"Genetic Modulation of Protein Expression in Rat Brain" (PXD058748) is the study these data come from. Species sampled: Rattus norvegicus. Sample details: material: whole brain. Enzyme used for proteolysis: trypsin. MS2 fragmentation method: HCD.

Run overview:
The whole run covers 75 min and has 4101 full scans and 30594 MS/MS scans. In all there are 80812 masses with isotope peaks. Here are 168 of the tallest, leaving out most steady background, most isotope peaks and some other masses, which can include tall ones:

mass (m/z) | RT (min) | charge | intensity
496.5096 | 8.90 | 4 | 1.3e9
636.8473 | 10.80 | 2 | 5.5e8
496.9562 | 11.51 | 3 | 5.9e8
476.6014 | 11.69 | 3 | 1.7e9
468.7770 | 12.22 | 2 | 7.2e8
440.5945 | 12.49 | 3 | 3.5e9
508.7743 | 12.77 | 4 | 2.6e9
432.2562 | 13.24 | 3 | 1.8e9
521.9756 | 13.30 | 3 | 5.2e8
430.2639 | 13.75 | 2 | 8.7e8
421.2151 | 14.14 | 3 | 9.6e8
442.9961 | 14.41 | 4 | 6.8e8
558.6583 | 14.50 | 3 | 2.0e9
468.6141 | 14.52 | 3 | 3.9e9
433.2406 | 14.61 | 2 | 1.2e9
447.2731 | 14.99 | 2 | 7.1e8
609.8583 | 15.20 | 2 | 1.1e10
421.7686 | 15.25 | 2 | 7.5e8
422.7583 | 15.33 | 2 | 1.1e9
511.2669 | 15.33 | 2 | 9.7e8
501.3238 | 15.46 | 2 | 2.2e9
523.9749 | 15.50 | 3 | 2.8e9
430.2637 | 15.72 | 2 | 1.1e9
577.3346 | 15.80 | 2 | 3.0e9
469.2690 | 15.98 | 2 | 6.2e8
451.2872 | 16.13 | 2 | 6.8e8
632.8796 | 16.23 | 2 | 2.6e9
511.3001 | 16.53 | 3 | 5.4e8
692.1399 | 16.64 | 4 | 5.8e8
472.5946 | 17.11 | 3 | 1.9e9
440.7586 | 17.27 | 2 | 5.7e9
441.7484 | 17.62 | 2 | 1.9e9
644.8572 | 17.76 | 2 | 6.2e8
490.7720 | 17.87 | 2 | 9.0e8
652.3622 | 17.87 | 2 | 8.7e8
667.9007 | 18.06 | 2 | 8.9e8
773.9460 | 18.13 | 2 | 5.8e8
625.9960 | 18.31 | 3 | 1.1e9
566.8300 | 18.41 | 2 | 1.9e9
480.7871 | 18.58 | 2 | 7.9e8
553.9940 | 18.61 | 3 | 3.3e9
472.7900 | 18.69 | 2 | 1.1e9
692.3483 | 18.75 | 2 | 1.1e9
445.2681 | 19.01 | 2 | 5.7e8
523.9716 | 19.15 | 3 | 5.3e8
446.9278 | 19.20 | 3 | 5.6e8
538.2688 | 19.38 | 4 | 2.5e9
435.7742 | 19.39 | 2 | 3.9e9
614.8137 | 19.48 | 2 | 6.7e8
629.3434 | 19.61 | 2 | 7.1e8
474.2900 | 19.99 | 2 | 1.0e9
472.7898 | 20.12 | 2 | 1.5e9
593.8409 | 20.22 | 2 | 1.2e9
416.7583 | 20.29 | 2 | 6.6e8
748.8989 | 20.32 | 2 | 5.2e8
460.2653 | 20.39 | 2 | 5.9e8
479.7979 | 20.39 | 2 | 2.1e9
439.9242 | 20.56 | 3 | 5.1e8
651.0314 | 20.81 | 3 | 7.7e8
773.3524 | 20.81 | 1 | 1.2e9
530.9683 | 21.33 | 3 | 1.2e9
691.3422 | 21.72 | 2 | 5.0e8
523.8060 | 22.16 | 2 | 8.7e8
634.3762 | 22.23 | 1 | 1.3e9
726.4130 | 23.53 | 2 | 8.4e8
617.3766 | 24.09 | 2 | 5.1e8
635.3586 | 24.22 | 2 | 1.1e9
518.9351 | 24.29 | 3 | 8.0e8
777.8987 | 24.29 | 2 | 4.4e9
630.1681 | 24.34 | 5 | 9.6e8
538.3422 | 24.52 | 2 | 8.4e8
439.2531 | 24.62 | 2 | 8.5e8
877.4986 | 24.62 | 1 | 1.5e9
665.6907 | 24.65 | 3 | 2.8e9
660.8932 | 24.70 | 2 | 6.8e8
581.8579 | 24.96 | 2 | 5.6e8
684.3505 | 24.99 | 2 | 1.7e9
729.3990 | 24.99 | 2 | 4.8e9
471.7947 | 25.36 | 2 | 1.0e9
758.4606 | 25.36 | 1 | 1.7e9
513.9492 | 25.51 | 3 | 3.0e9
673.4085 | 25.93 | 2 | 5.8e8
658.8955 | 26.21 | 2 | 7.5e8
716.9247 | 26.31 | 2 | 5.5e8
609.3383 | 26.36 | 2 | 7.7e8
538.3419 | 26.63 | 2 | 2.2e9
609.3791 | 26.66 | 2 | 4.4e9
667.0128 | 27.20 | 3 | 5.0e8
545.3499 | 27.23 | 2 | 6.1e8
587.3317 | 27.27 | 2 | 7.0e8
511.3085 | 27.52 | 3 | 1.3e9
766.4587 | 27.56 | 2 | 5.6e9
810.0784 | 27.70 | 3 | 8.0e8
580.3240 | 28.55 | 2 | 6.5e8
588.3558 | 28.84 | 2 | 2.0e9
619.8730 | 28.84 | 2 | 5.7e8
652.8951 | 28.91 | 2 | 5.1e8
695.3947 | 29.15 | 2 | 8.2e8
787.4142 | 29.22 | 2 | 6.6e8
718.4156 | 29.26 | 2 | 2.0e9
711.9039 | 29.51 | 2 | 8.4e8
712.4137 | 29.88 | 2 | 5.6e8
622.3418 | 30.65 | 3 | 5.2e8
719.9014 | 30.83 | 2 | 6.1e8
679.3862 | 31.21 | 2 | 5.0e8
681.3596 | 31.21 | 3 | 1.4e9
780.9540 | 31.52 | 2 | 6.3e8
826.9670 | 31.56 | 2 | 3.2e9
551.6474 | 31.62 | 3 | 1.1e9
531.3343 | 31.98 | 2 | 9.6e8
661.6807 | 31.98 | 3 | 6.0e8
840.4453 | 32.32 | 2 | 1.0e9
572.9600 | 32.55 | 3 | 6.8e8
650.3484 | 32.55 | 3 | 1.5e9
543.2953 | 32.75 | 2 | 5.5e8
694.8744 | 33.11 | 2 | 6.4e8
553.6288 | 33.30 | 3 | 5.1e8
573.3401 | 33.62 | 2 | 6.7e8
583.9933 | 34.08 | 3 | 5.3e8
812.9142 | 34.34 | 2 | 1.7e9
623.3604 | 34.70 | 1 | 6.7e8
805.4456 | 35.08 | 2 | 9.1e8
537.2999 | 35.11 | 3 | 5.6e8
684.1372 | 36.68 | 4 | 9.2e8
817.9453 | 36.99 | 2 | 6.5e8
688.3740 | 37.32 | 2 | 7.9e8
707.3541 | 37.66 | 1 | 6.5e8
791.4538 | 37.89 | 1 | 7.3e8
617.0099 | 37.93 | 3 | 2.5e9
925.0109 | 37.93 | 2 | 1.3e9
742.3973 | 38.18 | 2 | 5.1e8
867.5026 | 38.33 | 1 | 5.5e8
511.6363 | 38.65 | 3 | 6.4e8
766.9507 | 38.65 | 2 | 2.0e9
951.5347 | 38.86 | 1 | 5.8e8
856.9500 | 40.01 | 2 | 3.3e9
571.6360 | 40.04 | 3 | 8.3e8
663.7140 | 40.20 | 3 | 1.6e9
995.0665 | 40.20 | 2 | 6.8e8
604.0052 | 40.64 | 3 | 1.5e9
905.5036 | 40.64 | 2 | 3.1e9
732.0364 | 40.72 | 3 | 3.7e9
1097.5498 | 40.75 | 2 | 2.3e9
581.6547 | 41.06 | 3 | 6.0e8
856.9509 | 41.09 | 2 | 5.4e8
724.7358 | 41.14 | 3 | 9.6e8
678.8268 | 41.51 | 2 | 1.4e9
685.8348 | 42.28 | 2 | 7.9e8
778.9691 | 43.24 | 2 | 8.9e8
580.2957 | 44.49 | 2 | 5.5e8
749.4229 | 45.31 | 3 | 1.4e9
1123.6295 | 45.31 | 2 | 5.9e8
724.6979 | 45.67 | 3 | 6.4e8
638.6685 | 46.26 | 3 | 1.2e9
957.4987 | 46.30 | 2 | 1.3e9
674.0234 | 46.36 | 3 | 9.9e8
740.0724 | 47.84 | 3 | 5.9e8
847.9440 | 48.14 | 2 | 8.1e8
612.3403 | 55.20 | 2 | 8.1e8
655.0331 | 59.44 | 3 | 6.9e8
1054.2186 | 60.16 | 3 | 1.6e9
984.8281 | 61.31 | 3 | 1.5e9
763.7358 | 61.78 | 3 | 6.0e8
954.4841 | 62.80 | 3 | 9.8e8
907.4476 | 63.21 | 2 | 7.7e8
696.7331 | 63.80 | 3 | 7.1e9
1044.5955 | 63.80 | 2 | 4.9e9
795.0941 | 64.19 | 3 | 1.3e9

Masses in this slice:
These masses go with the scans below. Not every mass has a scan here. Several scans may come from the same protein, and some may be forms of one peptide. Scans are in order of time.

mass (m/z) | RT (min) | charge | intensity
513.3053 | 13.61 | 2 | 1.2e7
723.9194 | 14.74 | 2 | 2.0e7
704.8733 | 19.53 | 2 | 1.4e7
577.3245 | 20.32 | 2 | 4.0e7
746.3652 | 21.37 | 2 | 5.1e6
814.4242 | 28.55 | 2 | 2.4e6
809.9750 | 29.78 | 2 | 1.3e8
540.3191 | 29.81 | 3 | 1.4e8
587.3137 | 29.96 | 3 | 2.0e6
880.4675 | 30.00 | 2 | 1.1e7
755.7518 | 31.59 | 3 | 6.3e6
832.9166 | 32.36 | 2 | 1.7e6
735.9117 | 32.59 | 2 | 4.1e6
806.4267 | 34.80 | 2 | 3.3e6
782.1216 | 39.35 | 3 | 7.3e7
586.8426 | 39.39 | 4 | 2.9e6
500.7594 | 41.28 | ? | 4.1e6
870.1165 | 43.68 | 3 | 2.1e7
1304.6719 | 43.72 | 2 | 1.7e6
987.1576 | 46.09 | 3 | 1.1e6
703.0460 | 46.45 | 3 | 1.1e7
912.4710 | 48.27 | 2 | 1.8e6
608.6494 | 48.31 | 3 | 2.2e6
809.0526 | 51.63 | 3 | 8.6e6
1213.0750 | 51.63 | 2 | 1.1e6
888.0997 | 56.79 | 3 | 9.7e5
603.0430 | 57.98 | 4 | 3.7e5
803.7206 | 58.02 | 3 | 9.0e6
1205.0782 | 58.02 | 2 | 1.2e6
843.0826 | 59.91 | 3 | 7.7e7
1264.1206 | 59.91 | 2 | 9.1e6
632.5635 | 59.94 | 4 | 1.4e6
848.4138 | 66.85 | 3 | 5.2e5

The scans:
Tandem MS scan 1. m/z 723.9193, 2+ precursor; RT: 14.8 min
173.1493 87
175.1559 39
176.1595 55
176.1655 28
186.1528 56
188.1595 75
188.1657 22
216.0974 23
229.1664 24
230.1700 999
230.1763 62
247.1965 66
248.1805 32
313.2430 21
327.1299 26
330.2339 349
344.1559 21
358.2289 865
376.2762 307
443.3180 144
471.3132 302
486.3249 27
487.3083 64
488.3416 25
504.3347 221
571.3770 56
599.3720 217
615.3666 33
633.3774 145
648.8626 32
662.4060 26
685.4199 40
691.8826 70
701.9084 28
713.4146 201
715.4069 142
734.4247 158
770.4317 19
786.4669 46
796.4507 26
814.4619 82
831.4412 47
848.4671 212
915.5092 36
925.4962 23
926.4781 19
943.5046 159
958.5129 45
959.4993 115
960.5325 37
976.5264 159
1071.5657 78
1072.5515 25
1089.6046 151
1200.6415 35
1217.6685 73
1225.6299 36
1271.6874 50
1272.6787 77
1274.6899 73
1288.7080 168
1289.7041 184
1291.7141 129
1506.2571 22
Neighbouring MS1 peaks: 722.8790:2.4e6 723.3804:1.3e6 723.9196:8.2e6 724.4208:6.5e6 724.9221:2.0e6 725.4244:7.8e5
Proposed sequence: (tmt)-QIQNTEQK(tmt)
Reliability: confident, 99%
From: Cilia- and flagella-associated protein 36 (Cfap36, Q4V8E4)
Fragment annotation: 376.2762 (y1); 504.3347 (y2); 633.3774 (y3); 734.4247 (y4); 848.4671 (y5); 976.5264 (y6); 1089.6046 (y7); 358.2289 (b1); 471.3132 (b2); 599.3720 (b3); 713.4146 (b4); 814.4619 (b5); 943.5046 (b6); 1071.5657 (b7); 486.3249 (y2-18); 487.3083 (y2-17); 615.3666 (y3-18); 831.4412 (y5-17); 958.5129 (y6-18); 959.4993 (y6-17); 796.4507 (b5-18); 925.4962 (b6-18); 926.4781 (b6-17); 330.2339 (a1); 443.3180 (a2); 571.3770 (a3); 685.4199 (a4); 786.4669 (a5); 915.5092 (a6); 715.4069 (parent-17^2); 216.0974 (NT internal); 344.1559 (QNT internal); 230.1700 (tag ion)

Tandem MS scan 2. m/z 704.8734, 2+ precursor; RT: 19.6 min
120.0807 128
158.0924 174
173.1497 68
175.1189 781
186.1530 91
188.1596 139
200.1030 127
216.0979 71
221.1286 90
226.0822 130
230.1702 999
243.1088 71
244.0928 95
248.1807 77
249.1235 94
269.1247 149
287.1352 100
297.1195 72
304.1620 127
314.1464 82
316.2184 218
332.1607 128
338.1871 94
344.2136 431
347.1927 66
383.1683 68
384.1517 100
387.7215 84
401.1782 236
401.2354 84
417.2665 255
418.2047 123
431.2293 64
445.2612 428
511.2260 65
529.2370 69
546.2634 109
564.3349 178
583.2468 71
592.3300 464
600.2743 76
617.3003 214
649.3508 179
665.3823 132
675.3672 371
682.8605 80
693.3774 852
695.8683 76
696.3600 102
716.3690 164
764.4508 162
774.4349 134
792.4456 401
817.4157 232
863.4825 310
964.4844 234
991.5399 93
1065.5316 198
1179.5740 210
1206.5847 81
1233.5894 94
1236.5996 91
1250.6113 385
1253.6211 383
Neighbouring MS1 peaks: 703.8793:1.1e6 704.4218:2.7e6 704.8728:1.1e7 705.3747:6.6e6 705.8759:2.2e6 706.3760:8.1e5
Proposed sequence: (tmt)-NTFTVAQNER
Reliability: confident, 99%
From: Sulfotransferase 1A1 (Sult1a1, P17988)
Fragment annotation: 175.1189 (y1); 304.1620 (y2); 418.2047 (y3); 546.2634 (y4); 617.3003 (y5); 716.3690 (y6); 817.4157 (y7); 964.4844 (y8); 1065.5316 (y9); 344.2136 (b1); 445.2612 (b2); 592.3300 (b3); 693.3774 (b4); 792.4456 (b5); 863.4825 (b6); 991.5399 (b7); 158.0924 (y1-17); 287.1352 (y2-17); 401.1782 (y3-17); 529.2370 (y4-17); 600.2743 (y5-17); 675.3672 (b4-18); 774.4349 (b5-18); 316.2184 (a1); 417.2665 (a2); 564.3349 (a3); 665.3823 (a4); 764.4508 (a5); 695.8683 (parent-18^2); 696.3600 (parent-17^2); 200.1030 (AQ internal); 216.0979 (NE-28 internal); 221.1286 (TF-28 internal); 226.0822 (NE-18 internal); 243.1088 (QN internal); 244.0928 (NE internal); 249.1235 (TF internal); 314.1464 (AQN internal); 120.0807 (Imm-F); 230.1702 (tag ion)

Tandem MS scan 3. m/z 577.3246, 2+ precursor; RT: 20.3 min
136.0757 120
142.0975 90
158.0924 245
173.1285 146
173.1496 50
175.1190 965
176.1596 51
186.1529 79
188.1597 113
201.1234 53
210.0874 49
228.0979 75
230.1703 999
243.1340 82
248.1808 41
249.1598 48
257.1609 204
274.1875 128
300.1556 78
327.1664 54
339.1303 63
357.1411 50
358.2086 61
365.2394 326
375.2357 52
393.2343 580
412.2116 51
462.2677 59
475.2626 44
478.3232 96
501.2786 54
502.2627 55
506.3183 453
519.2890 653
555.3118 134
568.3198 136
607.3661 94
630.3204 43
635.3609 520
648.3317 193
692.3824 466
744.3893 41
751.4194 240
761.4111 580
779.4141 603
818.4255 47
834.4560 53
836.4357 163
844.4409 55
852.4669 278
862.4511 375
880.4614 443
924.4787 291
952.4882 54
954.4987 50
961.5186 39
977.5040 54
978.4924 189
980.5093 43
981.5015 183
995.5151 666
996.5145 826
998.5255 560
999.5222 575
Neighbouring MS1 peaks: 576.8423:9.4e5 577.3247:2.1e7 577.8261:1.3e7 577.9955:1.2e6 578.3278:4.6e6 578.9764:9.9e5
Proposed sequence: (tmt)-YLEGSTVR
Reliability: confident, 99%
From: Sushi domain containing 2 (Susd2, A0A0G2K0Q8)
Fragment annotation: 175.1190 (y1); 274.1875 (y2); 375.2357 (y3); 462.2677 (y4); 519.2890 (y5); 648.3317 (y6); 761.4111 (y7); 393.2343 (b1); 506.3183 (b2); 635.3609 (b3); 692.3824 (b4); 779.4141 (b5); 880.4614 (b6); 158.0924 (y1-17); 257.1609 (y2-17); 358.2086 (y3-17); 501.2786 (y5-18); 502.2627 (y5-17); 630.3204 (y6-18); 744.3893 (y7-17); 862.4511 (b6-18); 961.5186 (b7-18); 365.2394 (a1); 478.3232 (a2); 607.3661 (a3); 751.4194 (a5); 852.4669 (a6); 568.3198 (parent-18^2); 173.1285 (TV-28 internal); 201.1234 (TV internal); 243.1340 (LE internal); 300.1556 (LEG internal); 136.0757 (Imm-Y); 230.1703 (tag ion)

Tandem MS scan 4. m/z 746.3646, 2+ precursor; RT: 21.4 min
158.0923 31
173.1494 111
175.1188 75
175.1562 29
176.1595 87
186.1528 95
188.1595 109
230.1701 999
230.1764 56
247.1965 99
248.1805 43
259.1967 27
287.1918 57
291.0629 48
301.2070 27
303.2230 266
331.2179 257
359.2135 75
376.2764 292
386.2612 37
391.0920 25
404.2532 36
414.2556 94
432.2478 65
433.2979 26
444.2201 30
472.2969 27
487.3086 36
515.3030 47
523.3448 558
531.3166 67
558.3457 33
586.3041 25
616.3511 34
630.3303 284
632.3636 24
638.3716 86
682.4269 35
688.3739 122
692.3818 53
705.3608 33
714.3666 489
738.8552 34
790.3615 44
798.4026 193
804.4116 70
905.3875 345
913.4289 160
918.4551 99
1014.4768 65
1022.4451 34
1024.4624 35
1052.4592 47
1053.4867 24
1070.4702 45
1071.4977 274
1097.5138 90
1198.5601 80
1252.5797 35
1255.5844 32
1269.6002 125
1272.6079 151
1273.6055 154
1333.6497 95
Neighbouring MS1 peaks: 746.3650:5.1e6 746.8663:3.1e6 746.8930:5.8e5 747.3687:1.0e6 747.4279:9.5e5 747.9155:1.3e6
Proposed sequence: (tmt)-TM(ox)TDC(cam)DFK(tmt)
Reliability: confident, 99%
From: Sulfotransferase 1A1 (Sult1a1, P17988)
Fragment annotation: 376.2764 (y1); 523.3448 (y2); 638.3716 (y3); 798.4026 (y4); 913.4289 (y5); 1014.4768 (y6); 331.2179 (b1); 1097.5138 (y7-64); 414.2556 (b2-64); 515.3030 (b3-64); 630.3303 (b4-64); 790.3615 (b5-64); 905.3875 (b6-64); 1052.4592 (b7-64); 303.2230 (a1); 714.3666 (parent-64^2); 391.0920 (DC(cam)D internal); 230.1701 (tag ion)

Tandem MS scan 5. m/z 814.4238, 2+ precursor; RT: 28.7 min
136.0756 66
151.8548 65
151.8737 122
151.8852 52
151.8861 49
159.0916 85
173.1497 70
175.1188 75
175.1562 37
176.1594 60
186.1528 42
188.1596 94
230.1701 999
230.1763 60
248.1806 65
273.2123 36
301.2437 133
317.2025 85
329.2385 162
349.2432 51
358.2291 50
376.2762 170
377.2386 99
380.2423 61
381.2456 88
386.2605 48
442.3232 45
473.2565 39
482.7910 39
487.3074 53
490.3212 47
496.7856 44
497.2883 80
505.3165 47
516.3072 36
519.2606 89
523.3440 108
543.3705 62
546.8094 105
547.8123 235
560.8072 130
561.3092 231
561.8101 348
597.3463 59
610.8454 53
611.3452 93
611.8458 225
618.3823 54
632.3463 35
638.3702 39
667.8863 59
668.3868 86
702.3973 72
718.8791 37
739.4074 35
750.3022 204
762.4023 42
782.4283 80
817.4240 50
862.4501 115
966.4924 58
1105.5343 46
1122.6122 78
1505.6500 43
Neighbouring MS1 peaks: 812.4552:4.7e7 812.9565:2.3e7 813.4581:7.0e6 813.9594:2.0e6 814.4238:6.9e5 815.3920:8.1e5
Proposed sequence: (tmt)-FLQEDNM(ox)EK(tmt)
Reliability: fairly confident, 90%
From: Cytochrome P450 4X1 (Cyp4x1, Q8K4D6)
Fragment annotation: 376.2762 (y1); 505.3165 (y2); 377.2386 (b1); 490.3212 (b2); 618.3823 (b3); 862.4501 (b5); 487.3074 (y2-18); 702.3973 (y4-64); 817.4240 (y5-64); 349.2432 (a1); 782.4283 (parent-64^2); 230.1701 (tag ion)

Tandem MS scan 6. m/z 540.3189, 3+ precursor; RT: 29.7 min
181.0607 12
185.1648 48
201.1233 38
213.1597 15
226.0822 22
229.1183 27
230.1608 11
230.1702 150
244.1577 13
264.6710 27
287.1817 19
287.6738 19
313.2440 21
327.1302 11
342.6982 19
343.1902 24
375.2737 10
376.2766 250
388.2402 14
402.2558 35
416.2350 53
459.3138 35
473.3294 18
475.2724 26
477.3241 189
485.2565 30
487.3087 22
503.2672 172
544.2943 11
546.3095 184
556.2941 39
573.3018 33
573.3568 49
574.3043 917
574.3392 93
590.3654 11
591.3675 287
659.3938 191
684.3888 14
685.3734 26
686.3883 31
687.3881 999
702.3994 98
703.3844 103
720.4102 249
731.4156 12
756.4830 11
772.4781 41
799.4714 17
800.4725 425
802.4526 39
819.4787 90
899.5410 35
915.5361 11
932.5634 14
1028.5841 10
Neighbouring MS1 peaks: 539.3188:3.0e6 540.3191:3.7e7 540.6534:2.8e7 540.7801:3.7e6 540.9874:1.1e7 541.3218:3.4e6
Proposed sequence: (tmt)-GESAILVENTK(tmt)
Reliability: confident, 99%
From: Reticulon-4 (Rtn4, Q9JK11)
Fragment annotation: 376.2766 (y1); 477.3241 (y2); 591.3675 (y3); 720.4102 (y4); 819.4787 (y5); 932.5634 (y6); 416.2350 (b2); 503.2672 (b3); 574.3043 (b4); 687.3881 (b5); 800.4725 (b6); 899.5410 (b7); 1028.5841 (b8); 459.3138 (y2-18); 230.1608 (y2-18^2); 573.3568 (y3-18); 574.3392 (y3-17); 287.1817 (y3-18^2); 287.6738 (y3-17^2); 702.3994 (y4-18); 703.3844 (y4-17); 802.4526 (y5-17); 915.5361 (y6-17); 485.2565 (b3-18); 556.2941 (b4-18); 388.2402 (a2); 475.2724 (a3); 546.3095 (a4); 659.3938 (a5); 772.4781 (a6); 185.1648 (LV-28 internal); 201.1233 (VE-28 internal); 213.1597 (LV internal); 229.1183 (VE internal); 230.1702 (tag ion)

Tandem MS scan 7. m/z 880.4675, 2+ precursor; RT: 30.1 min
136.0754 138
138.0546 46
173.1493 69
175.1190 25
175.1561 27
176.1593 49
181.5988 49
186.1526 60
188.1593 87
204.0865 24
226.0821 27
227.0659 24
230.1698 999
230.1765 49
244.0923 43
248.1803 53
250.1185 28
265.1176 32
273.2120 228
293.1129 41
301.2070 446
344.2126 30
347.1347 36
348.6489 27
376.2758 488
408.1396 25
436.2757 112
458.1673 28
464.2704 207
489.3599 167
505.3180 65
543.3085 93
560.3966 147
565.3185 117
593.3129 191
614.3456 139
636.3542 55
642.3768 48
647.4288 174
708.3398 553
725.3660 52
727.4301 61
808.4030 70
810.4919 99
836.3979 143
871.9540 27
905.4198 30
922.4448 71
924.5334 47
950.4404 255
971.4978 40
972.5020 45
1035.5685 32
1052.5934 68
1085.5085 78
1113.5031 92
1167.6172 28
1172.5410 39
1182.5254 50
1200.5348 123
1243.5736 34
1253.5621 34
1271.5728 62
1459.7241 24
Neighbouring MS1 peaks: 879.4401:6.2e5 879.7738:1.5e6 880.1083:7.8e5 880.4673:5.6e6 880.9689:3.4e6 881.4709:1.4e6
Proposed sequence: (tmt)-AYEDQNYSALK(tmt)
Reliability: confident, 99%
From: Calpain-5 (Capn5, G3V7U6)
Fragment annotation: 376.2758 (y1); 489.3599 (y2); 560.3966 (y3); 647.4288 (y4); 810.4919 (y5); 924.5334 (y6); 1052.5934 (y7); 1167.6172 (y8); 1459.7241 (y10); 301.2070 (b1); 464.2704 (b2); 593.3129 (b3); 708.3398 (b4); 836.3979 (b5); 950.4404 (b6); 1113.5031 (b7); 1200.5348 (b8); 1271.5728 (b9); 1035.5685 (y7-17); 1182.5254 (b8-18); 1253.5621 (b9-18); 273.2120 (a1); 436.2757 (a2); 565.3185 (a3); 808.4030 (a5); 922.4448 (a6); 1085.5085 (a7); 1172.5410 (a8); 1243.5736 (a9); 871.9540 (parent-17^2); 244.0923 (DQ internal); 265.1176 (YE-28 internal); 293.1129 (YE internal); 408.1396 (YED internal); 136.0754 (Imm-Y); 230.1698 (tag ion)
Another precursor seems to contribute: (tmt)-NAQAIEDM(ox)VGYAQETQHEK(tmt) (3+), giving 505.3180 (y2); 543.3085 (b3); 614.3456 (b4); 642.3768 (y3); 727.4301 (b5); 971.4978 (b7)

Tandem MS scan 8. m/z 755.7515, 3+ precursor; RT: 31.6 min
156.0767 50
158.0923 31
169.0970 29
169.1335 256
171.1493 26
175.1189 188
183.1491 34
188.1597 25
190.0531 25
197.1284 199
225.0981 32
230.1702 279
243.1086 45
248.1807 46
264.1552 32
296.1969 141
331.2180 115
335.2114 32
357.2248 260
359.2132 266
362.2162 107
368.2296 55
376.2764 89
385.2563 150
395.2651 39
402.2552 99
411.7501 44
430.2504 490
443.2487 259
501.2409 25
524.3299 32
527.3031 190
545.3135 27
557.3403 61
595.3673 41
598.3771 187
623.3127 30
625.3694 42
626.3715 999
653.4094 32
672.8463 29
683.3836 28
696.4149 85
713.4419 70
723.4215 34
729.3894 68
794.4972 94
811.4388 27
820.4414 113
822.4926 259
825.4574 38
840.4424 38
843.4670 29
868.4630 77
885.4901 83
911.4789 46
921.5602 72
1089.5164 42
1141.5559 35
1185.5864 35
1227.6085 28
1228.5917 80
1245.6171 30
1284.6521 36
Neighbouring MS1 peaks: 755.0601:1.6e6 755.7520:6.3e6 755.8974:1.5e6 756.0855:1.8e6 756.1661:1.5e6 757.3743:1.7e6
Proposed sequence: (tmt)-EAPVPVVVSSADGDTARPLR
Reliability: confident, 99%
From: non-specific serine/threonine protein kinase (Lmtk3, F1LSB5)
Fragment annotation: 175.1189 (y1); 385.2563 (y3); 713.4419 (y6); 357.2248 (y6^2); 885.4901 (y8); 443.2487 (y8^2); 1245.6171 (y12); 623.3127 (y12^2); 672.8463 (y13^2); 820.4414 (y16^2); 359.2132 (b1); 430.2504 (b2); 527.3031 (b3); 626.3715 (b4); 723.4215 (b5); 822.4926 (b6); 921.5602 (b7); 158.0923 (y1-17); 368.2296 (y3-17); 524.3299 (y4-17); 595.3673 (y5-17); 696.4149 (y6-17); 811.4388 (y7-17); 868.4630 (y8-17); 1141.5559 (y11-17); 1227.6085 (y12-18); 1228.5917 (y12-17); 331.2180 (a1); 402.2552 (a2); 598.3771 (a4); 794.4972 (a6); 169.0970 (AP internal); 169.1335 (PV-28 internal); 197.1284 (PV internal); 296.1969 (VPV internal); 395.2651 (VPVV internal); 230.1702 (tag ion)

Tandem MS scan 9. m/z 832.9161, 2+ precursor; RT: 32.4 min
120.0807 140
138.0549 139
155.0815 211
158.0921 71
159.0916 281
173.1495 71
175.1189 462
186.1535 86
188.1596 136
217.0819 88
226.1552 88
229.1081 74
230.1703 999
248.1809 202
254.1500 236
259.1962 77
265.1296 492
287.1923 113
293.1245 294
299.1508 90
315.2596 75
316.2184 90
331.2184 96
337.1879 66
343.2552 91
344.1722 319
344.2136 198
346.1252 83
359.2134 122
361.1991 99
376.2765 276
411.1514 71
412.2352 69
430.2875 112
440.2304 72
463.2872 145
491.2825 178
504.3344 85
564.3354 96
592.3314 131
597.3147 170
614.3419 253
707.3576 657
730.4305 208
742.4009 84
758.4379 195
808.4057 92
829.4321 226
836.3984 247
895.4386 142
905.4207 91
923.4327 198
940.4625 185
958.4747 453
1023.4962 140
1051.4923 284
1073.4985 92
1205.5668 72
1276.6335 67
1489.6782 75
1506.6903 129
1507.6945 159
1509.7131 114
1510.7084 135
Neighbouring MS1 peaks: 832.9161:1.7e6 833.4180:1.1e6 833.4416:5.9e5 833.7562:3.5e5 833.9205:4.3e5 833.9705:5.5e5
Proposed sequence: (tmt)-GGFTDESQPGVWR
Reliability: confident, 99%
From: E3 ubiquitin-protein ligase pellino homolog (Peli2, A0A8I5YCN0)
Fragment annotation: 175.1189 (y1); 361.1991 (y2); 614.3419 (y5); 742.4009 (y6); 829.4321 (y7); 958.4747 (y8); 1073.4985 (y9); 287.1923 (b1); 344.2136 (b2); 491.2825 (b3); 592.3314 (b4); 707.3576 (b5); 836.3984 (b6); 923.4327 (b7); 1051.4923 (b8); 1205.5668 (b10); 158.0921 (y1-17); 344.1722 (y2-17); 597.3147 (y5-17); 940.4625 (y8-18); 905.4207 (b7-18); 259.1962 (a1); 316.2184 (a2); 463.2872 (a3); 564.3354 (a4); 808.4057 (a6); 895.4386 (a7); 1023.4962 (a8); 155.0815 (PG internal); 217.0819 (TD internal); 254.1500 (PGV internal); 346.1252 (TDE internal); 440.2304 (PGVW internal); 120.0807 (Imm-F); 159.0916 (Imm-W); 230.1703 (tag ion)

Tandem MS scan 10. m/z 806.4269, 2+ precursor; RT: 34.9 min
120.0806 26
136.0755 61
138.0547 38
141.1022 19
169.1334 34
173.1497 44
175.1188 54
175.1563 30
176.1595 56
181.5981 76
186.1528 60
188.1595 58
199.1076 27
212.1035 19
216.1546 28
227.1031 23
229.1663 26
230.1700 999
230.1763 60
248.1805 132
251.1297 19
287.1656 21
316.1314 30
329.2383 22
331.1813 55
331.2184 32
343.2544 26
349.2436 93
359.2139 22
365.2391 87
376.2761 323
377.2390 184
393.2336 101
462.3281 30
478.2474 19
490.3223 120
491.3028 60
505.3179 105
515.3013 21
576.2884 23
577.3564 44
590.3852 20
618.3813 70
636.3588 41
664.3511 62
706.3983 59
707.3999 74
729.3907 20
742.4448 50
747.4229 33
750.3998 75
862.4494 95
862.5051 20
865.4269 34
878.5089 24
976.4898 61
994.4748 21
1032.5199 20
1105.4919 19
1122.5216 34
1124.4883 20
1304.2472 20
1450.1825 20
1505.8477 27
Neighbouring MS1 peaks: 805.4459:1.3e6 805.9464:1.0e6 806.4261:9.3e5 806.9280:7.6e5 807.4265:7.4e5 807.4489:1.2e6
Against scan 5, the neutral mass is about 15.99 Da lighter. The peaks in common include that scan's b1, b2, b3, b5, y1 and y2.
Proposed sequence: (tmt)-FLQEDNMEK(tmt)
Reliability: confident, 99%
From: Cytochrome P450 4X1 (Cyp4x1, Q8K4D6)
Fragment annotation: 376.2761 (y1); 505.3179 (y2); 636.3588 (y3); 750.3998 (y4); 865.4269 (y5); 994.4748 (y6); 1122.5216 (y7); 377.2390 (b1); 490.3223 (b2); 618.3813 (b3); 747.4229 (b4); 862.4494 (b5); 976.4898 (b6); 349.2436 (a1); 462.3281 (a2); 590.3852 (a3); 120.0806 (Imm-F); 230.1700 (tag ion)

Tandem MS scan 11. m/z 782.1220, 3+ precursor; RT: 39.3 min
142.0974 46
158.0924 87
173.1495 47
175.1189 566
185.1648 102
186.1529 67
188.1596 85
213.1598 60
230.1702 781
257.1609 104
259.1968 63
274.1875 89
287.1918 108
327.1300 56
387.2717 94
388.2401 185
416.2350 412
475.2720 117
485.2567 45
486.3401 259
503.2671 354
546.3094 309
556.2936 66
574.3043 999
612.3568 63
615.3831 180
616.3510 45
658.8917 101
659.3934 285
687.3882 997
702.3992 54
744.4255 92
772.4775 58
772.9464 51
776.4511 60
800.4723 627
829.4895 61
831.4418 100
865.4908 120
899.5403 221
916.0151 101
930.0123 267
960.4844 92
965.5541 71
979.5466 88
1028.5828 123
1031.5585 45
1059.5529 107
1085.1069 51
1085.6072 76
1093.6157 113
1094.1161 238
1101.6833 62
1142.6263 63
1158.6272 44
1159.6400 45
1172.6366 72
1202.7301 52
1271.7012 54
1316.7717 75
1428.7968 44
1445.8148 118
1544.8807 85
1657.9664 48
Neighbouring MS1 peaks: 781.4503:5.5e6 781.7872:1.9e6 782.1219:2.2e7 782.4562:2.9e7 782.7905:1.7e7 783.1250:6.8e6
Relative to scan 6, this peptide measures about 725.41 Da heavier. Recurring here: that scan's b2, b3, b4, b5, b6, b7 and b8. Moved by the same mass: that scan's y1 to 1101.6833 (y7 here), y2 to 1202.7301 (y8 here), y3 to 1316.7717 (y9 here), y4 to 1445.8148 (y10 here), y5 to 1544.8807 (y11 here).
Proposed sequence: (tmt)-GESAILVENTK(tmt)EEVIVR
Reliability: confident, 99%
From: Reticulon-4 (Rtn4, Q9JK11)
Fragment annotation: 175.1189 (y1); 274.1875 (y2); 387.2717 (y3); 486.3401 (y4); 615.3831 (y5); 744.4255 (y6); 1101.6833 (y7); 1202.7301 (y8); 1316.7717 (y9); 658.8917 (y9^2); 1445.8148 (y10); 1544.8807 (y11); 772.9464 (y11^2); 1657.9664 (y12); 829.4895 (y12^2); 287.1918 (b1); 416.2350 (b2); 503.2671 (b3); 574.3043 (b4); 687.3882 (b5); 800.4723 (b6); 899.5403 (b7); 1028.5828 (b8); 1142.6263 (b9); 865.4908 (b12^2); 930.0123 (b13^2); 979.5466 (b14^2); 158.0924 (y1-17); 257.1609 (y2-17); 1428.7968 (y10-17); 485.2567 (b3-18); 556.2936 (b4-18); 259.1968 (a1); 388.2401 (a2); 475.2720 (a3); 546.3094 (a4); 659.3934 (a5); 772.4775 (a6); 776.4511 (parent-17^3); 185.1648 (LV-28 internal); 213.1598 (LV internal); 616.3510 (K(tmt)EE internal); 702.3992 (ENTK(tmt) internal); 230.1702 (tag ion)

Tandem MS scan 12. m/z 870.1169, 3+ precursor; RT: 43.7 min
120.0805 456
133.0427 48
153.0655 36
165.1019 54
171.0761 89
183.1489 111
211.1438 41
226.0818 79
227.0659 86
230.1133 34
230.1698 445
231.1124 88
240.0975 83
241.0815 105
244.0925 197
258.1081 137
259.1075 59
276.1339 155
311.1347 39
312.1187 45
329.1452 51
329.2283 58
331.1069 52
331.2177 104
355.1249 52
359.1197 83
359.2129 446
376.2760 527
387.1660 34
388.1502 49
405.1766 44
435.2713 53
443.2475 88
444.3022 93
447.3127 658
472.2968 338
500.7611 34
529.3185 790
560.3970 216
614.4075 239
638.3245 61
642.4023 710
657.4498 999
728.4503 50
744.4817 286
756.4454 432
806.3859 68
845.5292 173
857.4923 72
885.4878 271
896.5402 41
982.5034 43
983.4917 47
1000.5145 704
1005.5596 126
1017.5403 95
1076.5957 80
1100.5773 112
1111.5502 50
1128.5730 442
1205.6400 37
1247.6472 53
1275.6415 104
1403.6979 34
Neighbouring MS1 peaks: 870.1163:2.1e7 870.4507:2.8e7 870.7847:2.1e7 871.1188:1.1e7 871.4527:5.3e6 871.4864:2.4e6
Proposed sequence: (tmt)-EIGINEDQFQEAC(cam)TSPLAK(tmt)
Reliability: confident, 99%
From: Cilia- and flagella-associated protein 36 (Cfap36, Q4V8E4)
Fragment annotation: 376.2760 (y1); 447.3127 (y2); 560.3970 (y3); 657.4498 (y4); 329.2283 (y4^2); 744.4817 (y5); 845.5292 (y6); 1005.5596 (y7); 1076.5957 (y8); 1205.6400 (y9); 359.2129 (b1); 472.2968 (b2); 529.3185 (b3); 642.4023 (b4); 756.4454 (b5); 885.4878 (b6); 1000.5145 (b7); 1128.5730 (b8); 1275.6415 (b9); 1403.6979 (b10); 982.5034 (b7-18); 983.4917 (b7-17); 1111.5502 (b8-17); 331.2177 (a1); 444.3022 (a2); 614.4075 (a4); 728.4503 (a5); 857.4923 (a6); 1100.5773 (a8); 1247.6472 (a9); 183.1489 (PL-28 internal); 211.1438 (PL internal); 226.0818 (NE-18 internal); 230.1133 (QE-28 internal); 240.0975 (QE-18 internal); 244.0925 (NE internal); 258.1081 (QE internal); 276.1339 (QF internal); 311.1347 (QEA-18 internal); 329.1452 (QEA internal); 359.1197 (NED internal); 387.1660 (FQE-18 internal); 405.1766 (FQE internal); 120.0805 (Imm-F); 133.0427 (Imm-C(cam)); 230.1698 (tag ion)

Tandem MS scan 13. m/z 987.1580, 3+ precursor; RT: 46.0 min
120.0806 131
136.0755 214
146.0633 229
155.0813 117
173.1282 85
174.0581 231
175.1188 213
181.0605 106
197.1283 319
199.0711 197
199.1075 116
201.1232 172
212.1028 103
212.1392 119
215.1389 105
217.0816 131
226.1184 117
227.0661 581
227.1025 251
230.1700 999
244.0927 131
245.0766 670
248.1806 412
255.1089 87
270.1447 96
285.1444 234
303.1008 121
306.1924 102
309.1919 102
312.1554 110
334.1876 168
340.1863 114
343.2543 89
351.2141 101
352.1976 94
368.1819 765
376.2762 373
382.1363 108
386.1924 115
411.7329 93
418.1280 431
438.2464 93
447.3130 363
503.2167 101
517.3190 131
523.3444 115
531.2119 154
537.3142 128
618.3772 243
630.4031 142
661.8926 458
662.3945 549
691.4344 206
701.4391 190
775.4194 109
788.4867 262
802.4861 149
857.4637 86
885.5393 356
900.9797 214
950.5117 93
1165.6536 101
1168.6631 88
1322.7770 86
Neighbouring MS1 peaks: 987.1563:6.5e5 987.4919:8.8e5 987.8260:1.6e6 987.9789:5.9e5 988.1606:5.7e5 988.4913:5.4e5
Proposed sequence: (ac)-MEDIDQSSLVSSSTDSPPRPPPAFK(tmt)
Reliability: fairly confident, 90%
From: Reticulon-4 (Rtn4, Q9JK11)
Fragment annotation: 376.2762 (y1); 523.3444 (y2); 691.4344 (y4); 788.4867 (y5); 885.5393 (y6); 618.3772 (y9^2); 1322.7770 (y10); 661.8926 (y10^2); 174.0581 (b1); 303.1008 (b2); 418.1280 (b3); 531.2119 (b4); 146.0633 (a1); 503.2167 (a4); 351.2141 (PPR internal); 438.2464 (SPPR internal); 120.0806 (Imm-F); 230.1700 (tag ion); 662.3945 (y10^2+i)

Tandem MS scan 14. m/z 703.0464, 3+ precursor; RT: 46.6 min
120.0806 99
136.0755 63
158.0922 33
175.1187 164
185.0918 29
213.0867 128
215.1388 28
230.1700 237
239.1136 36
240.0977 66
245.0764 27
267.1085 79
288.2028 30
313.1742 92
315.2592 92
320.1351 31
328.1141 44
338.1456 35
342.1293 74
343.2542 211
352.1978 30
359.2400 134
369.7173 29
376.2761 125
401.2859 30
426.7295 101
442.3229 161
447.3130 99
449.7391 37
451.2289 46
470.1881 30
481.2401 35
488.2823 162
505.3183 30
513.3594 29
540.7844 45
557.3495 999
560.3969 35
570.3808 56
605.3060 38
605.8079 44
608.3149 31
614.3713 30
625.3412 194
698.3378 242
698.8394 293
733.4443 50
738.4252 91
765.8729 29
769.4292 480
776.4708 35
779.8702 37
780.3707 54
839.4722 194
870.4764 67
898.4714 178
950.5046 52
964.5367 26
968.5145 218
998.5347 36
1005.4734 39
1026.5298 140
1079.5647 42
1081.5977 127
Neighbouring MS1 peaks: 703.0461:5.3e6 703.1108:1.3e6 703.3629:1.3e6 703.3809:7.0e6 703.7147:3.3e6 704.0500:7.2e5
Proposed sequence: (tmt)-IVDPDEQLETLHEALR
Reliability: confident, 99%
From: Chimaerin (Chn3, A0ABK0KWI1)
Fragment annotation: 175.1187 (y1); 288.2028 (y2); 359.2400 (y3); 488.2823 (y4); 625.3412 (y5); 313.1742 (y5^2); 738.4252 (y6); 369.7173 (y6^2); 839.4722 (y7); 968.5145 (y8); 1081.5977 (y9); 343.2542 (b1); 442.3229 (b2); 557.3495 (b3); 769.4292 (b5); 898.4714 (b6); 1026.5298 (b7); 158.0922 (y1-17); 608.3149 (y5-17); 950.5046 (y8-18); 315.2592 (a1); 870.4764 (a6); 998.5347 (a7); 185.0918 (DP-28 internal); 213.0867 (DP internal); 215.1388 (TL internal); 239.1136 (HE-28 internal); 245.0764 (DE internal); 267.1085 (HE internal); 320.1351 (HEA-18 internal); 328.1141 (DPD internal); 338.1456 (HEA internal); 342.1293 (PDE internal); 352.1978 (TLH internal); 451.2289 (LHEA internal); 470.1881 (PDEQ internal); 481.2401 (ETLH internal); 230.1700 (tag ion)

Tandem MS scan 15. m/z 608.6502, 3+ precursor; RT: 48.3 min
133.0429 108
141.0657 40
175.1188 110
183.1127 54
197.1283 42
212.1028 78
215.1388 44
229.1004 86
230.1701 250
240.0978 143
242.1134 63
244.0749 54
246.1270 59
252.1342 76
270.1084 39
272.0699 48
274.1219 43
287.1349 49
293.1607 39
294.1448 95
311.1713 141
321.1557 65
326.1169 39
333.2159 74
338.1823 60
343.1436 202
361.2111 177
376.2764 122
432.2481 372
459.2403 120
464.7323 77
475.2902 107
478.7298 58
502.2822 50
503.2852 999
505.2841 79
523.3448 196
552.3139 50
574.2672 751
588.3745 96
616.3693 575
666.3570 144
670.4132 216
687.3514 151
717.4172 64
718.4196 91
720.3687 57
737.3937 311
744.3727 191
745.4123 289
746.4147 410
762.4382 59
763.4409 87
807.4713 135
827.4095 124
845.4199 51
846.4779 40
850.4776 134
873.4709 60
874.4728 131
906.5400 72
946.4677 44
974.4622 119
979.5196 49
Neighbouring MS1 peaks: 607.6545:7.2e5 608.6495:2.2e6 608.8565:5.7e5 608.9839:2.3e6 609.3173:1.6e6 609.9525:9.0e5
Proposed sequence: (tmt)-GGDDLGTEIANTLYR
Reliability: confident, 99%
From: Ribosomal RNA-processing protein 42 (Exosc7, A0ABK0M8G9)
Fragment annotation: 175.1188 (y1); 338.1823 (y2); 552.3139 (y4); 666.3570 (y5); 737.3937 (y6); 850.4776 (y7); 979.5196 (y8); 459.2403 (b3); 574.2672 (b4); 687.3514 (b5); 744.3727 (b6); 845.4199 (b7); 974.4622 (b8); 321.1557 (y2-17); 720.3687 (y6-17); 827.4095 (b7-18); 946.4677 (a8); 287.1349 (ANT internal); 230.1701 (tag ion)

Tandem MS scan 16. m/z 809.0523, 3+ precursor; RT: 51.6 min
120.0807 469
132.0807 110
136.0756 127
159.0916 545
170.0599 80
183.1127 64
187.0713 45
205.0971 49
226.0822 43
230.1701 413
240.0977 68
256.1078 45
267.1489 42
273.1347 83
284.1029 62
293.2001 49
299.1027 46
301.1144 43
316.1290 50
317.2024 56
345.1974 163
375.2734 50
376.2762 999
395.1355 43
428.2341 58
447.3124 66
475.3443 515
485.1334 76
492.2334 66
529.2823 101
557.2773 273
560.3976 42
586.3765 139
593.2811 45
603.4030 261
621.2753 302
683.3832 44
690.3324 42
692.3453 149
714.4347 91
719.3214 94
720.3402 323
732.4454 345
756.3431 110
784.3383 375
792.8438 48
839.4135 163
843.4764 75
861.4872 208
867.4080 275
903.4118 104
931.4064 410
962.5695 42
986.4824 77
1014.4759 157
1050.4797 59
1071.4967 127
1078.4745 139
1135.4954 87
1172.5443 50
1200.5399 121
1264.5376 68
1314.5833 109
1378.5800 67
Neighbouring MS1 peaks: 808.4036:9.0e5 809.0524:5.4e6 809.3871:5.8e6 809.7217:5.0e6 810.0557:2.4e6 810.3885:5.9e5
Proposed sequence: (tmt)-DM(ox)EYFFGENWEEQVK(tmt)
Reliability: confident, 99%
From: Heme oxygenase 2 (Hmox2, P23711)
Fragment annotation: 376.2762 (y1); 475.3443 (y2); 603.4030 (y3); 732.4454 (y4); 861.4872 (y5); 345.1974 (b1); 492.2334 (b2); 621.2753 (b3); 784.3383 (b4); 931.4064 (b5); 1078.4745 (b6); 1135.4954 (b7); 1264.5376 (b8); 1378.5800 (b9); 586.3765 (y3-17); 714.4347 (y4-18); 843.4764 (y5-18); 428.2341 (b2-64); 557.2773 (b3-64); 720.3402 (b4-64); 867.4080 (b5-64); 1014.4759 (b6-64); 1071.4967 (b7-64); 1200.5399 (b8-64); 1314.5833 (b9-64); 317.2024 (a1); 593.2811 (a3); 756.3431 (a4); 903.4118 (a5); 1050.4797 (a6); 187.0713 (GE internal); 205.0971 (FG internal); 301.1144 (GEN internal); 316.1290 (WE internal); 120.0807 (Imm-F); 136.0756 (Imm-Y); 159.0916 (Imm-W); 230.1701 (tag ion)

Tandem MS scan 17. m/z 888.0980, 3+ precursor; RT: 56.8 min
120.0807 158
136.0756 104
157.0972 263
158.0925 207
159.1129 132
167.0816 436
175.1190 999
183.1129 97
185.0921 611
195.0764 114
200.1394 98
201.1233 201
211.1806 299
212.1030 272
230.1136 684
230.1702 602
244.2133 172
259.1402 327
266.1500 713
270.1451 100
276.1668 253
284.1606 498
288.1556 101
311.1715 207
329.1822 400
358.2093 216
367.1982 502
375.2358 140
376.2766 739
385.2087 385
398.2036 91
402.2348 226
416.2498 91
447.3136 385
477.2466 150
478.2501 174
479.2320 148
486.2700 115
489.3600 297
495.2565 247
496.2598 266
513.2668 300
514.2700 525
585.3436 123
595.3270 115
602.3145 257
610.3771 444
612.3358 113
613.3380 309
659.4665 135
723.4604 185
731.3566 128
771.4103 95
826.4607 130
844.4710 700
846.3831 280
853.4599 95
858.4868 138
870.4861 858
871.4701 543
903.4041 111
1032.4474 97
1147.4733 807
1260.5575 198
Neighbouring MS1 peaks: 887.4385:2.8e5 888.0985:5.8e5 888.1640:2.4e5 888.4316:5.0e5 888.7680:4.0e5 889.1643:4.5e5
Proposed sequence: (tmt)-WADEDGEDLVDTC(cam)GFLYAK(tmt)
Reliability: confident, 99%
From: CD302 antigen (Cd302, Q5FVR3)
Fragment annotation: 376.2766 (y1); 447.3136 (y2); 610.3771 (y3); 723.4604 (y4); 416.2498 (b1); 602.3145 (b3); 731.3566 (b4); 846.3831 (b5); 903.4041 (b6); 1032.4474 (b7); 1147.4733 (b8); 1260.5575 (b9); 495.2565 (FLYA internal); 120.0807 (Imm-F); 136.0756 (Imm-Y); 230.1702 (tag ion)

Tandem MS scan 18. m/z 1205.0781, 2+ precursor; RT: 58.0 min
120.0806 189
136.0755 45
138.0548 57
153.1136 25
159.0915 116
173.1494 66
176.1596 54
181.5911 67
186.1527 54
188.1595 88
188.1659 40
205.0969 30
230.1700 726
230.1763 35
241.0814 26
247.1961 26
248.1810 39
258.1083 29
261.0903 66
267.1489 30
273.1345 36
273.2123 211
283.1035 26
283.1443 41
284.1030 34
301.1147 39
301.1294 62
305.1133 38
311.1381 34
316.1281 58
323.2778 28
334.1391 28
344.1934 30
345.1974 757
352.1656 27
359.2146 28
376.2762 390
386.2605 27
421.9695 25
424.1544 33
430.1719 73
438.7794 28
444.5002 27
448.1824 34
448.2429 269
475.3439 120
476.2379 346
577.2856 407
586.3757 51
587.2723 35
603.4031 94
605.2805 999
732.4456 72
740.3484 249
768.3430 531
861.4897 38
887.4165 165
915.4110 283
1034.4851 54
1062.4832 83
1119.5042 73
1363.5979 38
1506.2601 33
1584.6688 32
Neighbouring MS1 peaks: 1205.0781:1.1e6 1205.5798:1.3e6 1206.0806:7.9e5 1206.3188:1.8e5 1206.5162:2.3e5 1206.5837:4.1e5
Against scan 16, the neutral mass is about 15.99 Da lighter. Shared peaks include that scan's b1, y1, y2, y3, y4 and y5. Moved by the same mass: scan 16's b2 to 476.2379, b3 to 605.2805, b4 to 768.3430, b5 to 915.4110, b6 to 1062.4832.
Proposed sequence: (tmt)-DMEYFFGENWEEQVK(tmt)
Reliability: confident, 99%
From: Heme oxygenase 2 (Hmox2, P23711)
Fragment annotation: 376.2762 (y1); 475.3439 (y2); 603.4031 (y3); 732.4456 (y4); 861.4897 (y5); 345.1974 (b1); 476.2379 (b2); 605.2805 (b3); 768.3430 (b4); 915.4110 (b5); 1062.4832 (b6); 1119.5042 (b7); 586.3757 (y3-17); 587.2723 (b3-18); 448.2429 (a2); 577.2856 (a3); 740.3484 (a4); 887.4165 (a5); 1034.4851 (a6); 205.0969 (FG internal); 258.1083 (EQ internal); 261.0903 (ME internal); 273.1345 (NW-28 internal); 283.1035 (GEN-18 internal); 283.1443 (YF-28 internal); 301.1147 (GEN internal); 301.1294 (NW internal); 311.1381 (YF internal); 316.1281 (WE internal); 334.1391 (FGE internal); 352.1656 (FFG internal); 424.1544 (MEY internal); 430.1719 (ENW internal); 448.1824 (FGEN internal); 120.0806 (Imm-F); 136.0755 (Imm-Y); 159.0915 (Imm-W); 230.1700 (tag ion)

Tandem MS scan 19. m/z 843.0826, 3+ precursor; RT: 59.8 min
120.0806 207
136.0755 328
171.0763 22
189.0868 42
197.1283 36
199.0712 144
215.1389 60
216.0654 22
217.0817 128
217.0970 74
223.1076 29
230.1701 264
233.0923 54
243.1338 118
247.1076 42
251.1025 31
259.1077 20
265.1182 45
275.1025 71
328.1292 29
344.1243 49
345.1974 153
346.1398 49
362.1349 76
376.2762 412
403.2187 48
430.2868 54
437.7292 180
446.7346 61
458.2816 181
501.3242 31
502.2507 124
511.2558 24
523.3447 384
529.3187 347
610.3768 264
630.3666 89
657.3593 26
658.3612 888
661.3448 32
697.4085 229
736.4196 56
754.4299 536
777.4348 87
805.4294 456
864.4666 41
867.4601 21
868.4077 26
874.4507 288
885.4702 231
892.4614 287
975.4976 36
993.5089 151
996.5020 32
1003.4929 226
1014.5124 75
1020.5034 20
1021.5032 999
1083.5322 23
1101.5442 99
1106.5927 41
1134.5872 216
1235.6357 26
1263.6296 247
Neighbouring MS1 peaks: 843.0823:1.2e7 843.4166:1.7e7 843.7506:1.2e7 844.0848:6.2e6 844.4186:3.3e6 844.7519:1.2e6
Proposed sequence: (tmt)-DLAEFSELEYSEMGSSFK(tmt)
Reliability: confident, 99%
From: Reticulon-4 (Rtn4, Q9JK11)
Fragment annotation: 376.2762 (y1); 523.3447 (y2); 610.3768 (y3); 697.4085 (y4); 754.4299 (y5); 885.4702 (y6); 1014.5124 (y7); 1101.5442 (y8); 345.1974 (b1); 458.2816 (b2); 529.3187 (b3); 658.3612 (b4); 805.4294 (b5); 892.4614 (b6); 1021.5032 (b7); 1134.5872 (b8); 1263.6296 (b9); 736.4196 (y5-18); 867.4601 (y6-18); 996.5020 (y7-18); 1083.5322 (y8-18); 874.4507 (b6-18); 1003.4929 (b7-18); 430.2868 (a2); 501.3242 (a3); 630.3666 (a4); 777.4348 (a5); 864.4666 (a6); 993.5089 (a7); 1106.5927 (a8); 1235.6357 (a9); 189.0868 (SE-28 internal); 199.0712 (SE-18 internal); 215.1389 (EL-28 internal); 217.0817 (SE internal); 223.1076 (YS-28 internal); 233.0923 (YS-18 internal); 243.1338 (EL internal); 251.1025 (YS internal); 120.0806 (Imm-F); 136.0755 (Imm-Y); 230.1701 (tag ion)

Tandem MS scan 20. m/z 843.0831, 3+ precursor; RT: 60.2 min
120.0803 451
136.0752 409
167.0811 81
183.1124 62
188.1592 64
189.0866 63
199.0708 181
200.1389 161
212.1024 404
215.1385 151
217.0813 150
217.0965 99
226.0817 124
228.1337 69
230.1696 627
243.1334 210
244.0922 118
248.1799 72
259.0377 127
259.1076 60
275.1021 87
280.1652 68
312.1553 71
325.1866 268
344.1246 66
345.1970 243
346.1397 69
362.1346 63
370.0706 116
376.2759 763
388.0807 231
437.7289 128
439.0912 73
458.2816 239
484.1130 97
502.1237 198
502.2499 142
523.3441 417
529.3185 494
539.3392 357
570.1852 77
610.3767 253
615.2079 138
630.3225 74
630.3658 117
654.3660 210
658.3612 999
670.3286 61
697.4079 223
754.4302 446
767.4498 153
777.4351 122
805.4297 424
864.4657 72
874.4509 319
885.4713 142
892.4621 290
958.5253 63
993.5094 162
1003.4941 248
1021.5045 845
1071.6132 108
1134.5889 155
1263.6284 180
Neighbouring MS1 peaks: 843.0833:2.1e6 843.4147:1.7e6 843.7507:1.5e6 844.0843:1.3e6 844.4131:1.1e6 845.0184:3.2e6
The same precursor as scan 19 and at about the same time. Shared peaks include that scan's b8, b9, y1, y2, y3, y4, y5 and y6.
Proposed sequence: (tmt)-DLAEFSELEYSEMGSSFK(tmt)
Reliability: confident, 99%
From: Reticulon-4 (Rtn4, Q9JK11)
Fragment annotation: 376.2759 (y1); 523.3441 (y2); 610.3767 (y3); 697.4079 (y4); 754.4302 (y5); 885.4713 (y6); 345.1970 (b1); 458.2816 (b2); 529.3185 (b3); 658.3612 (b4); 805.4297 (b5); 892.4621 (b6); 1021.5045 (b7); 1134.5889 (b8); 1263.6284 (b9); 874.4509 (b6-18); 1003.4941 (b7-18); 630.3658 (a4); 777.4351 (a5); 864.4657 (a6); 993.5094 (a7); 189.0866 (SE-28 internal); 199.0708 (SE-18 internal); 215.1385 (EL-28 internal); 217.0813 (SE internal); 243.1334 (EL internal); 120.0803 (Imm-F); 136.0752 (Imm-Y); 230.1696 (tag ion)

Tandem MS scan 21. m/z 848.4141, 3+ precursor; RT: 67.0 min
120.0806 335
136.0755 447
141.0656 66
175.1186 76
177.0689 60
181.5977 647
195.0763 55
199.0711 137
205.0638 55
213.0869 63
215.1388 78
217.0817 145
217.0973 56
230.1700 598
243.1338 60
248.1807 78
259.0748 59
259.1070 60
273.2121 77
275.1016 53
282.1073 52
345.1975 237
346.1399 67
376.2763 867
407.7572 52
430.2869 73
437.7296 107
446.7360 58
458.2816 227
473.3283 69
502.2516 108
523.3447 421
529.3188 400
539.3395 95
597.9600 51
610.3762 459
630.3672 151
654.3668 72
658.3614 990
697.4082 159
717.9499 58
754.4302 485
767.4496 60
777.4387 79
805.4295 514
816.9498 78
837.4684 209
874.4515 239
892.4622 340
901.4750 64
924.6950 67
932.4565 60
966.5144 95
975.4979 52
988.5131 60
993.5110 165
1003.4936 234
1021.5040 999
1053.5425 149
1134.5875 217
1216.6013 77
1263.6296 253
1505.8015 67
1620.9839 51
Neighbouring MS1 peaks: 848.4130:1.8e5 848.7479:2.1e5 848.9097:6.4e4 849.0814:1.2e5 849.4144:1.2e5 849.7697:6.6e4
Compared with scan 20, the neutral mass is about 15.99 Da heavier. Recurring here: scan 20's b7, b8, b9, y1, y2, y3, y4 and y5.
Proposed sequence: (tmt)-DLAEFSELEYSEM(ox)GSSFK(tmt)
Reliability: confident, 99%
From: Reticulon-4 (Rtn4, Q9JK11)
Fragment annotation: 376.2763 (y1); 523.3447 (y2); 610.3762 (y3); 697.4082 (y4); 754.4302 (y5); 345.1975 (b1); 458.2816 (b2); 529.3188 (b3); 658.3614 (b4); 805.4295 (b5); 892.4622 (b6); 1021.5040 (b7); 1134.5875 (b8); 1263.6296 (b9); 837.4684 (y6-64); 966.5144 (y7-64); 1053.5425 (y8-64); 1216.6013 (y9-64); 874.4515 (b6-18); 1003.4936 (b7-18); 430.2869 (a2); 630.3672 (a4); 777.4387 (a5); 993.5110 (a7); 177.0689 (M(ox)G-28 internal); 199.0711 (SE-18 internal); 205.0638 (M(ox)G internal); 215.1388 (EL-28 internal); 217.0817 (SE internal); 243.1338 (EL internal); 120.0806 (Imm-F); 136.0755 (Imm-Y); 230.1700 (tag ion)

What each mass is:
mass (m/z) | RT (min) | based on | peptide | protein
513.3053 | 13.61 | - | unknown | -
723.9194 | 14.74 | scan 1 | (tmt)-QIQNTEQK(tmt) | Cfap36
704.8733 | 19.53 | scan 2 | (tmt)-NTFTVAQNER | Sult1a1
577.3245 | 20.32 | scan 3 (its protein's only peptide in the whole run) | (tmt)-YLEGSTVR | Susd2 (rests on one peptide)
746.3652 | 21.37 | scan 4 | (tmt)-TM(ox)TDC(cam)DFK(tmt) | Sult1a1
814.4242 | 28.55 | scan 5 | (tmt)-FLQEDNM(ox)EK(tmt) | Cyp4x1
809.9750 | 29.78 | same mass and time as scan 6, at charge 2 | (tmt)-GESAILVENTK(tmt) | Rtn4
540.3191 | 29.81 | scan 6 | (tmt)-GESAILVENTK(tmt) | Rtn4
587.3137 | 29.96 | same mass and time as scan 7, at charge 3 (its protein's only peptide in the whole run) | (tmt)-AYEDQNYSALK(tmt) | Capn5 (rests on one peptide)
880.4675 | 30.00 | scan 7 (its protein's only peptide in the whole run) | (tmt)-AYEDQNYSALK(tmt) | Capn5 (rests on one peptide)
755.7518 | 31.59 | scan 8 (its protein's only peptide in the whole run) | (tmt)-EAPVPVVVSSADGDTARPLR | Lmtk3 (rests on one peptide)
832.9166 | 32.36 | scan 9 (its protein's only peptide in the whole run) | (tmt)-GGFTDESQPGVWR | Peli2 (rests on one peptide)
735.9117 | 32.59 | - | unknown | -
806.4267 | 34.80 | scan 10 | (tmt)-FLQEDNMEK(tmt) | Cyp4x1
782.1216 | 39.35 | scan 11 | (tmt)-GESAILVENTK(tmt)EEVIVR | Rtn4
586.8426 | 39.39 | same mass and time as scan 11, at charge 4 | (tmt)-GESAILVENTK(tmt)EEVIVR | Rtn4
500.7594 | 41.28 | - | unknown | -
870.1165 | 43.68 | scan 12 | (tmt)-EIGINEDQFQEAC(cam)TSPLAK(tmt) | Cfap36
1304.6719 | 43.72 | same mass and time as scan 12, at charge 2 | (tmt)-EIGINEDQFQEAC(cam)TSPLAK(tmt) | Cfap36
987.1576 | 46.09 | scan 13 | (ac)-MEDIDQSSLVSSSTDSPPRPPPAFK(tmt) | Rtn4
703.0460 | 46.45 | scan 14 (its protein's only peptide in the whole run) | (tmt)-IVDPDEQLETLHEALR | Chn3 (rests on one peptide)
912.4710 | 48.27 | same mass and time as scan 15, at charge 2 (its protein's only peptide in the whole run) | (tmt)-GGDDLGTEIANTLYR | Exosc7 (rests on one peptide)
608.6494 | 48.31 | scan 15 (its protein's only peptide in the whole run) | (tmt)-GGDDLGTEIANTLYR | Exosc7 (rests on one peptide)
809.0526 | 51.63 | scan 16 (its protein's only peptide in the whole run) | (tmt)-DM(ox)EYFFGENWEEQVK(tmt) | Hmox2 (rests on one peptide)
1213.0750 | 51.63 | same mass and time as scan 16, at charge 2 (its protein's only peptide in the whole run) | (tmt)-DM(ox)EYFFGENWEEQVK(tmt) | Hmox2 (rests on one peptide)
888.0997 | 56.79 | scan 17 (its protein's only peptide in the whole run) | (tmt)-WADEDGEDLVDTC(cam)GFLYAK(tmt) | Cd302 (rests on one peptide)
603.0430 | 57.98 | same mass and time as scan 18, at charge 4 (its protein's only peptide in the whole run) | (tmt)-DMEYFFGENWEEQVK(tmt) | Hmox2 (rests on one peptide)
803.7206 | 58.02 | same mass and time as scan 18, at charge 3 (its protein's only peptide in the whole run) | (tmt)-DMEYFFGENWEEQVK(tmt) | Hmox2 (rests on one peptide)
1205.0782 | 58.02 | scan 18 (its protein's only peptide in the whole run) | (tmt)-DMEYFFGENWEEQVK(tmt) | Hmox2 (rests on one peptide)
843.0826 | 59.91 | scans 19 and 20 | (tmt)-DLAEFSELEYSEMGSSFK(tmt) | Rtn4
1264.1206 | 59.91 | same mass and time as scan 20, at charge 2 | (tmt)-DLAEFSELEYSEMGSSFK(tmt) | Rtn4
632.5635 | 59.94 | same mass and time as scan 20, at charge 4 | (tmt)-DLAEFSELEYSEMGSSFK(tmt) | Rtn4
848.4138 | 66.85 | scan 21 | (tmt)-DLAEFSELEYSEM(ox)GSSFK(tmt) | Rtn4

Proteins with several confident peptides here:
- Scans 1 and 12: 2 peptides of Cilia- and flagella-associated protein 36 (Cfap36, Q4V8E4). These scans cover residues 71-89 and 295-302 of its 343 residues.
- Scans 2 and 4: 2 peptides of Sulfotransferase 1A1 (Sult1a1, P17988). These scans cover residues 262-271 and 279-286 of its 291 residues.
- Scans 6, 11, 13, 19, 20 and 21: 4 peptides of Reticulon-4 (Rtn4, Q9JK11). These scans cover residues 1-25, 276-293 and 298-314 of its 1163 residues.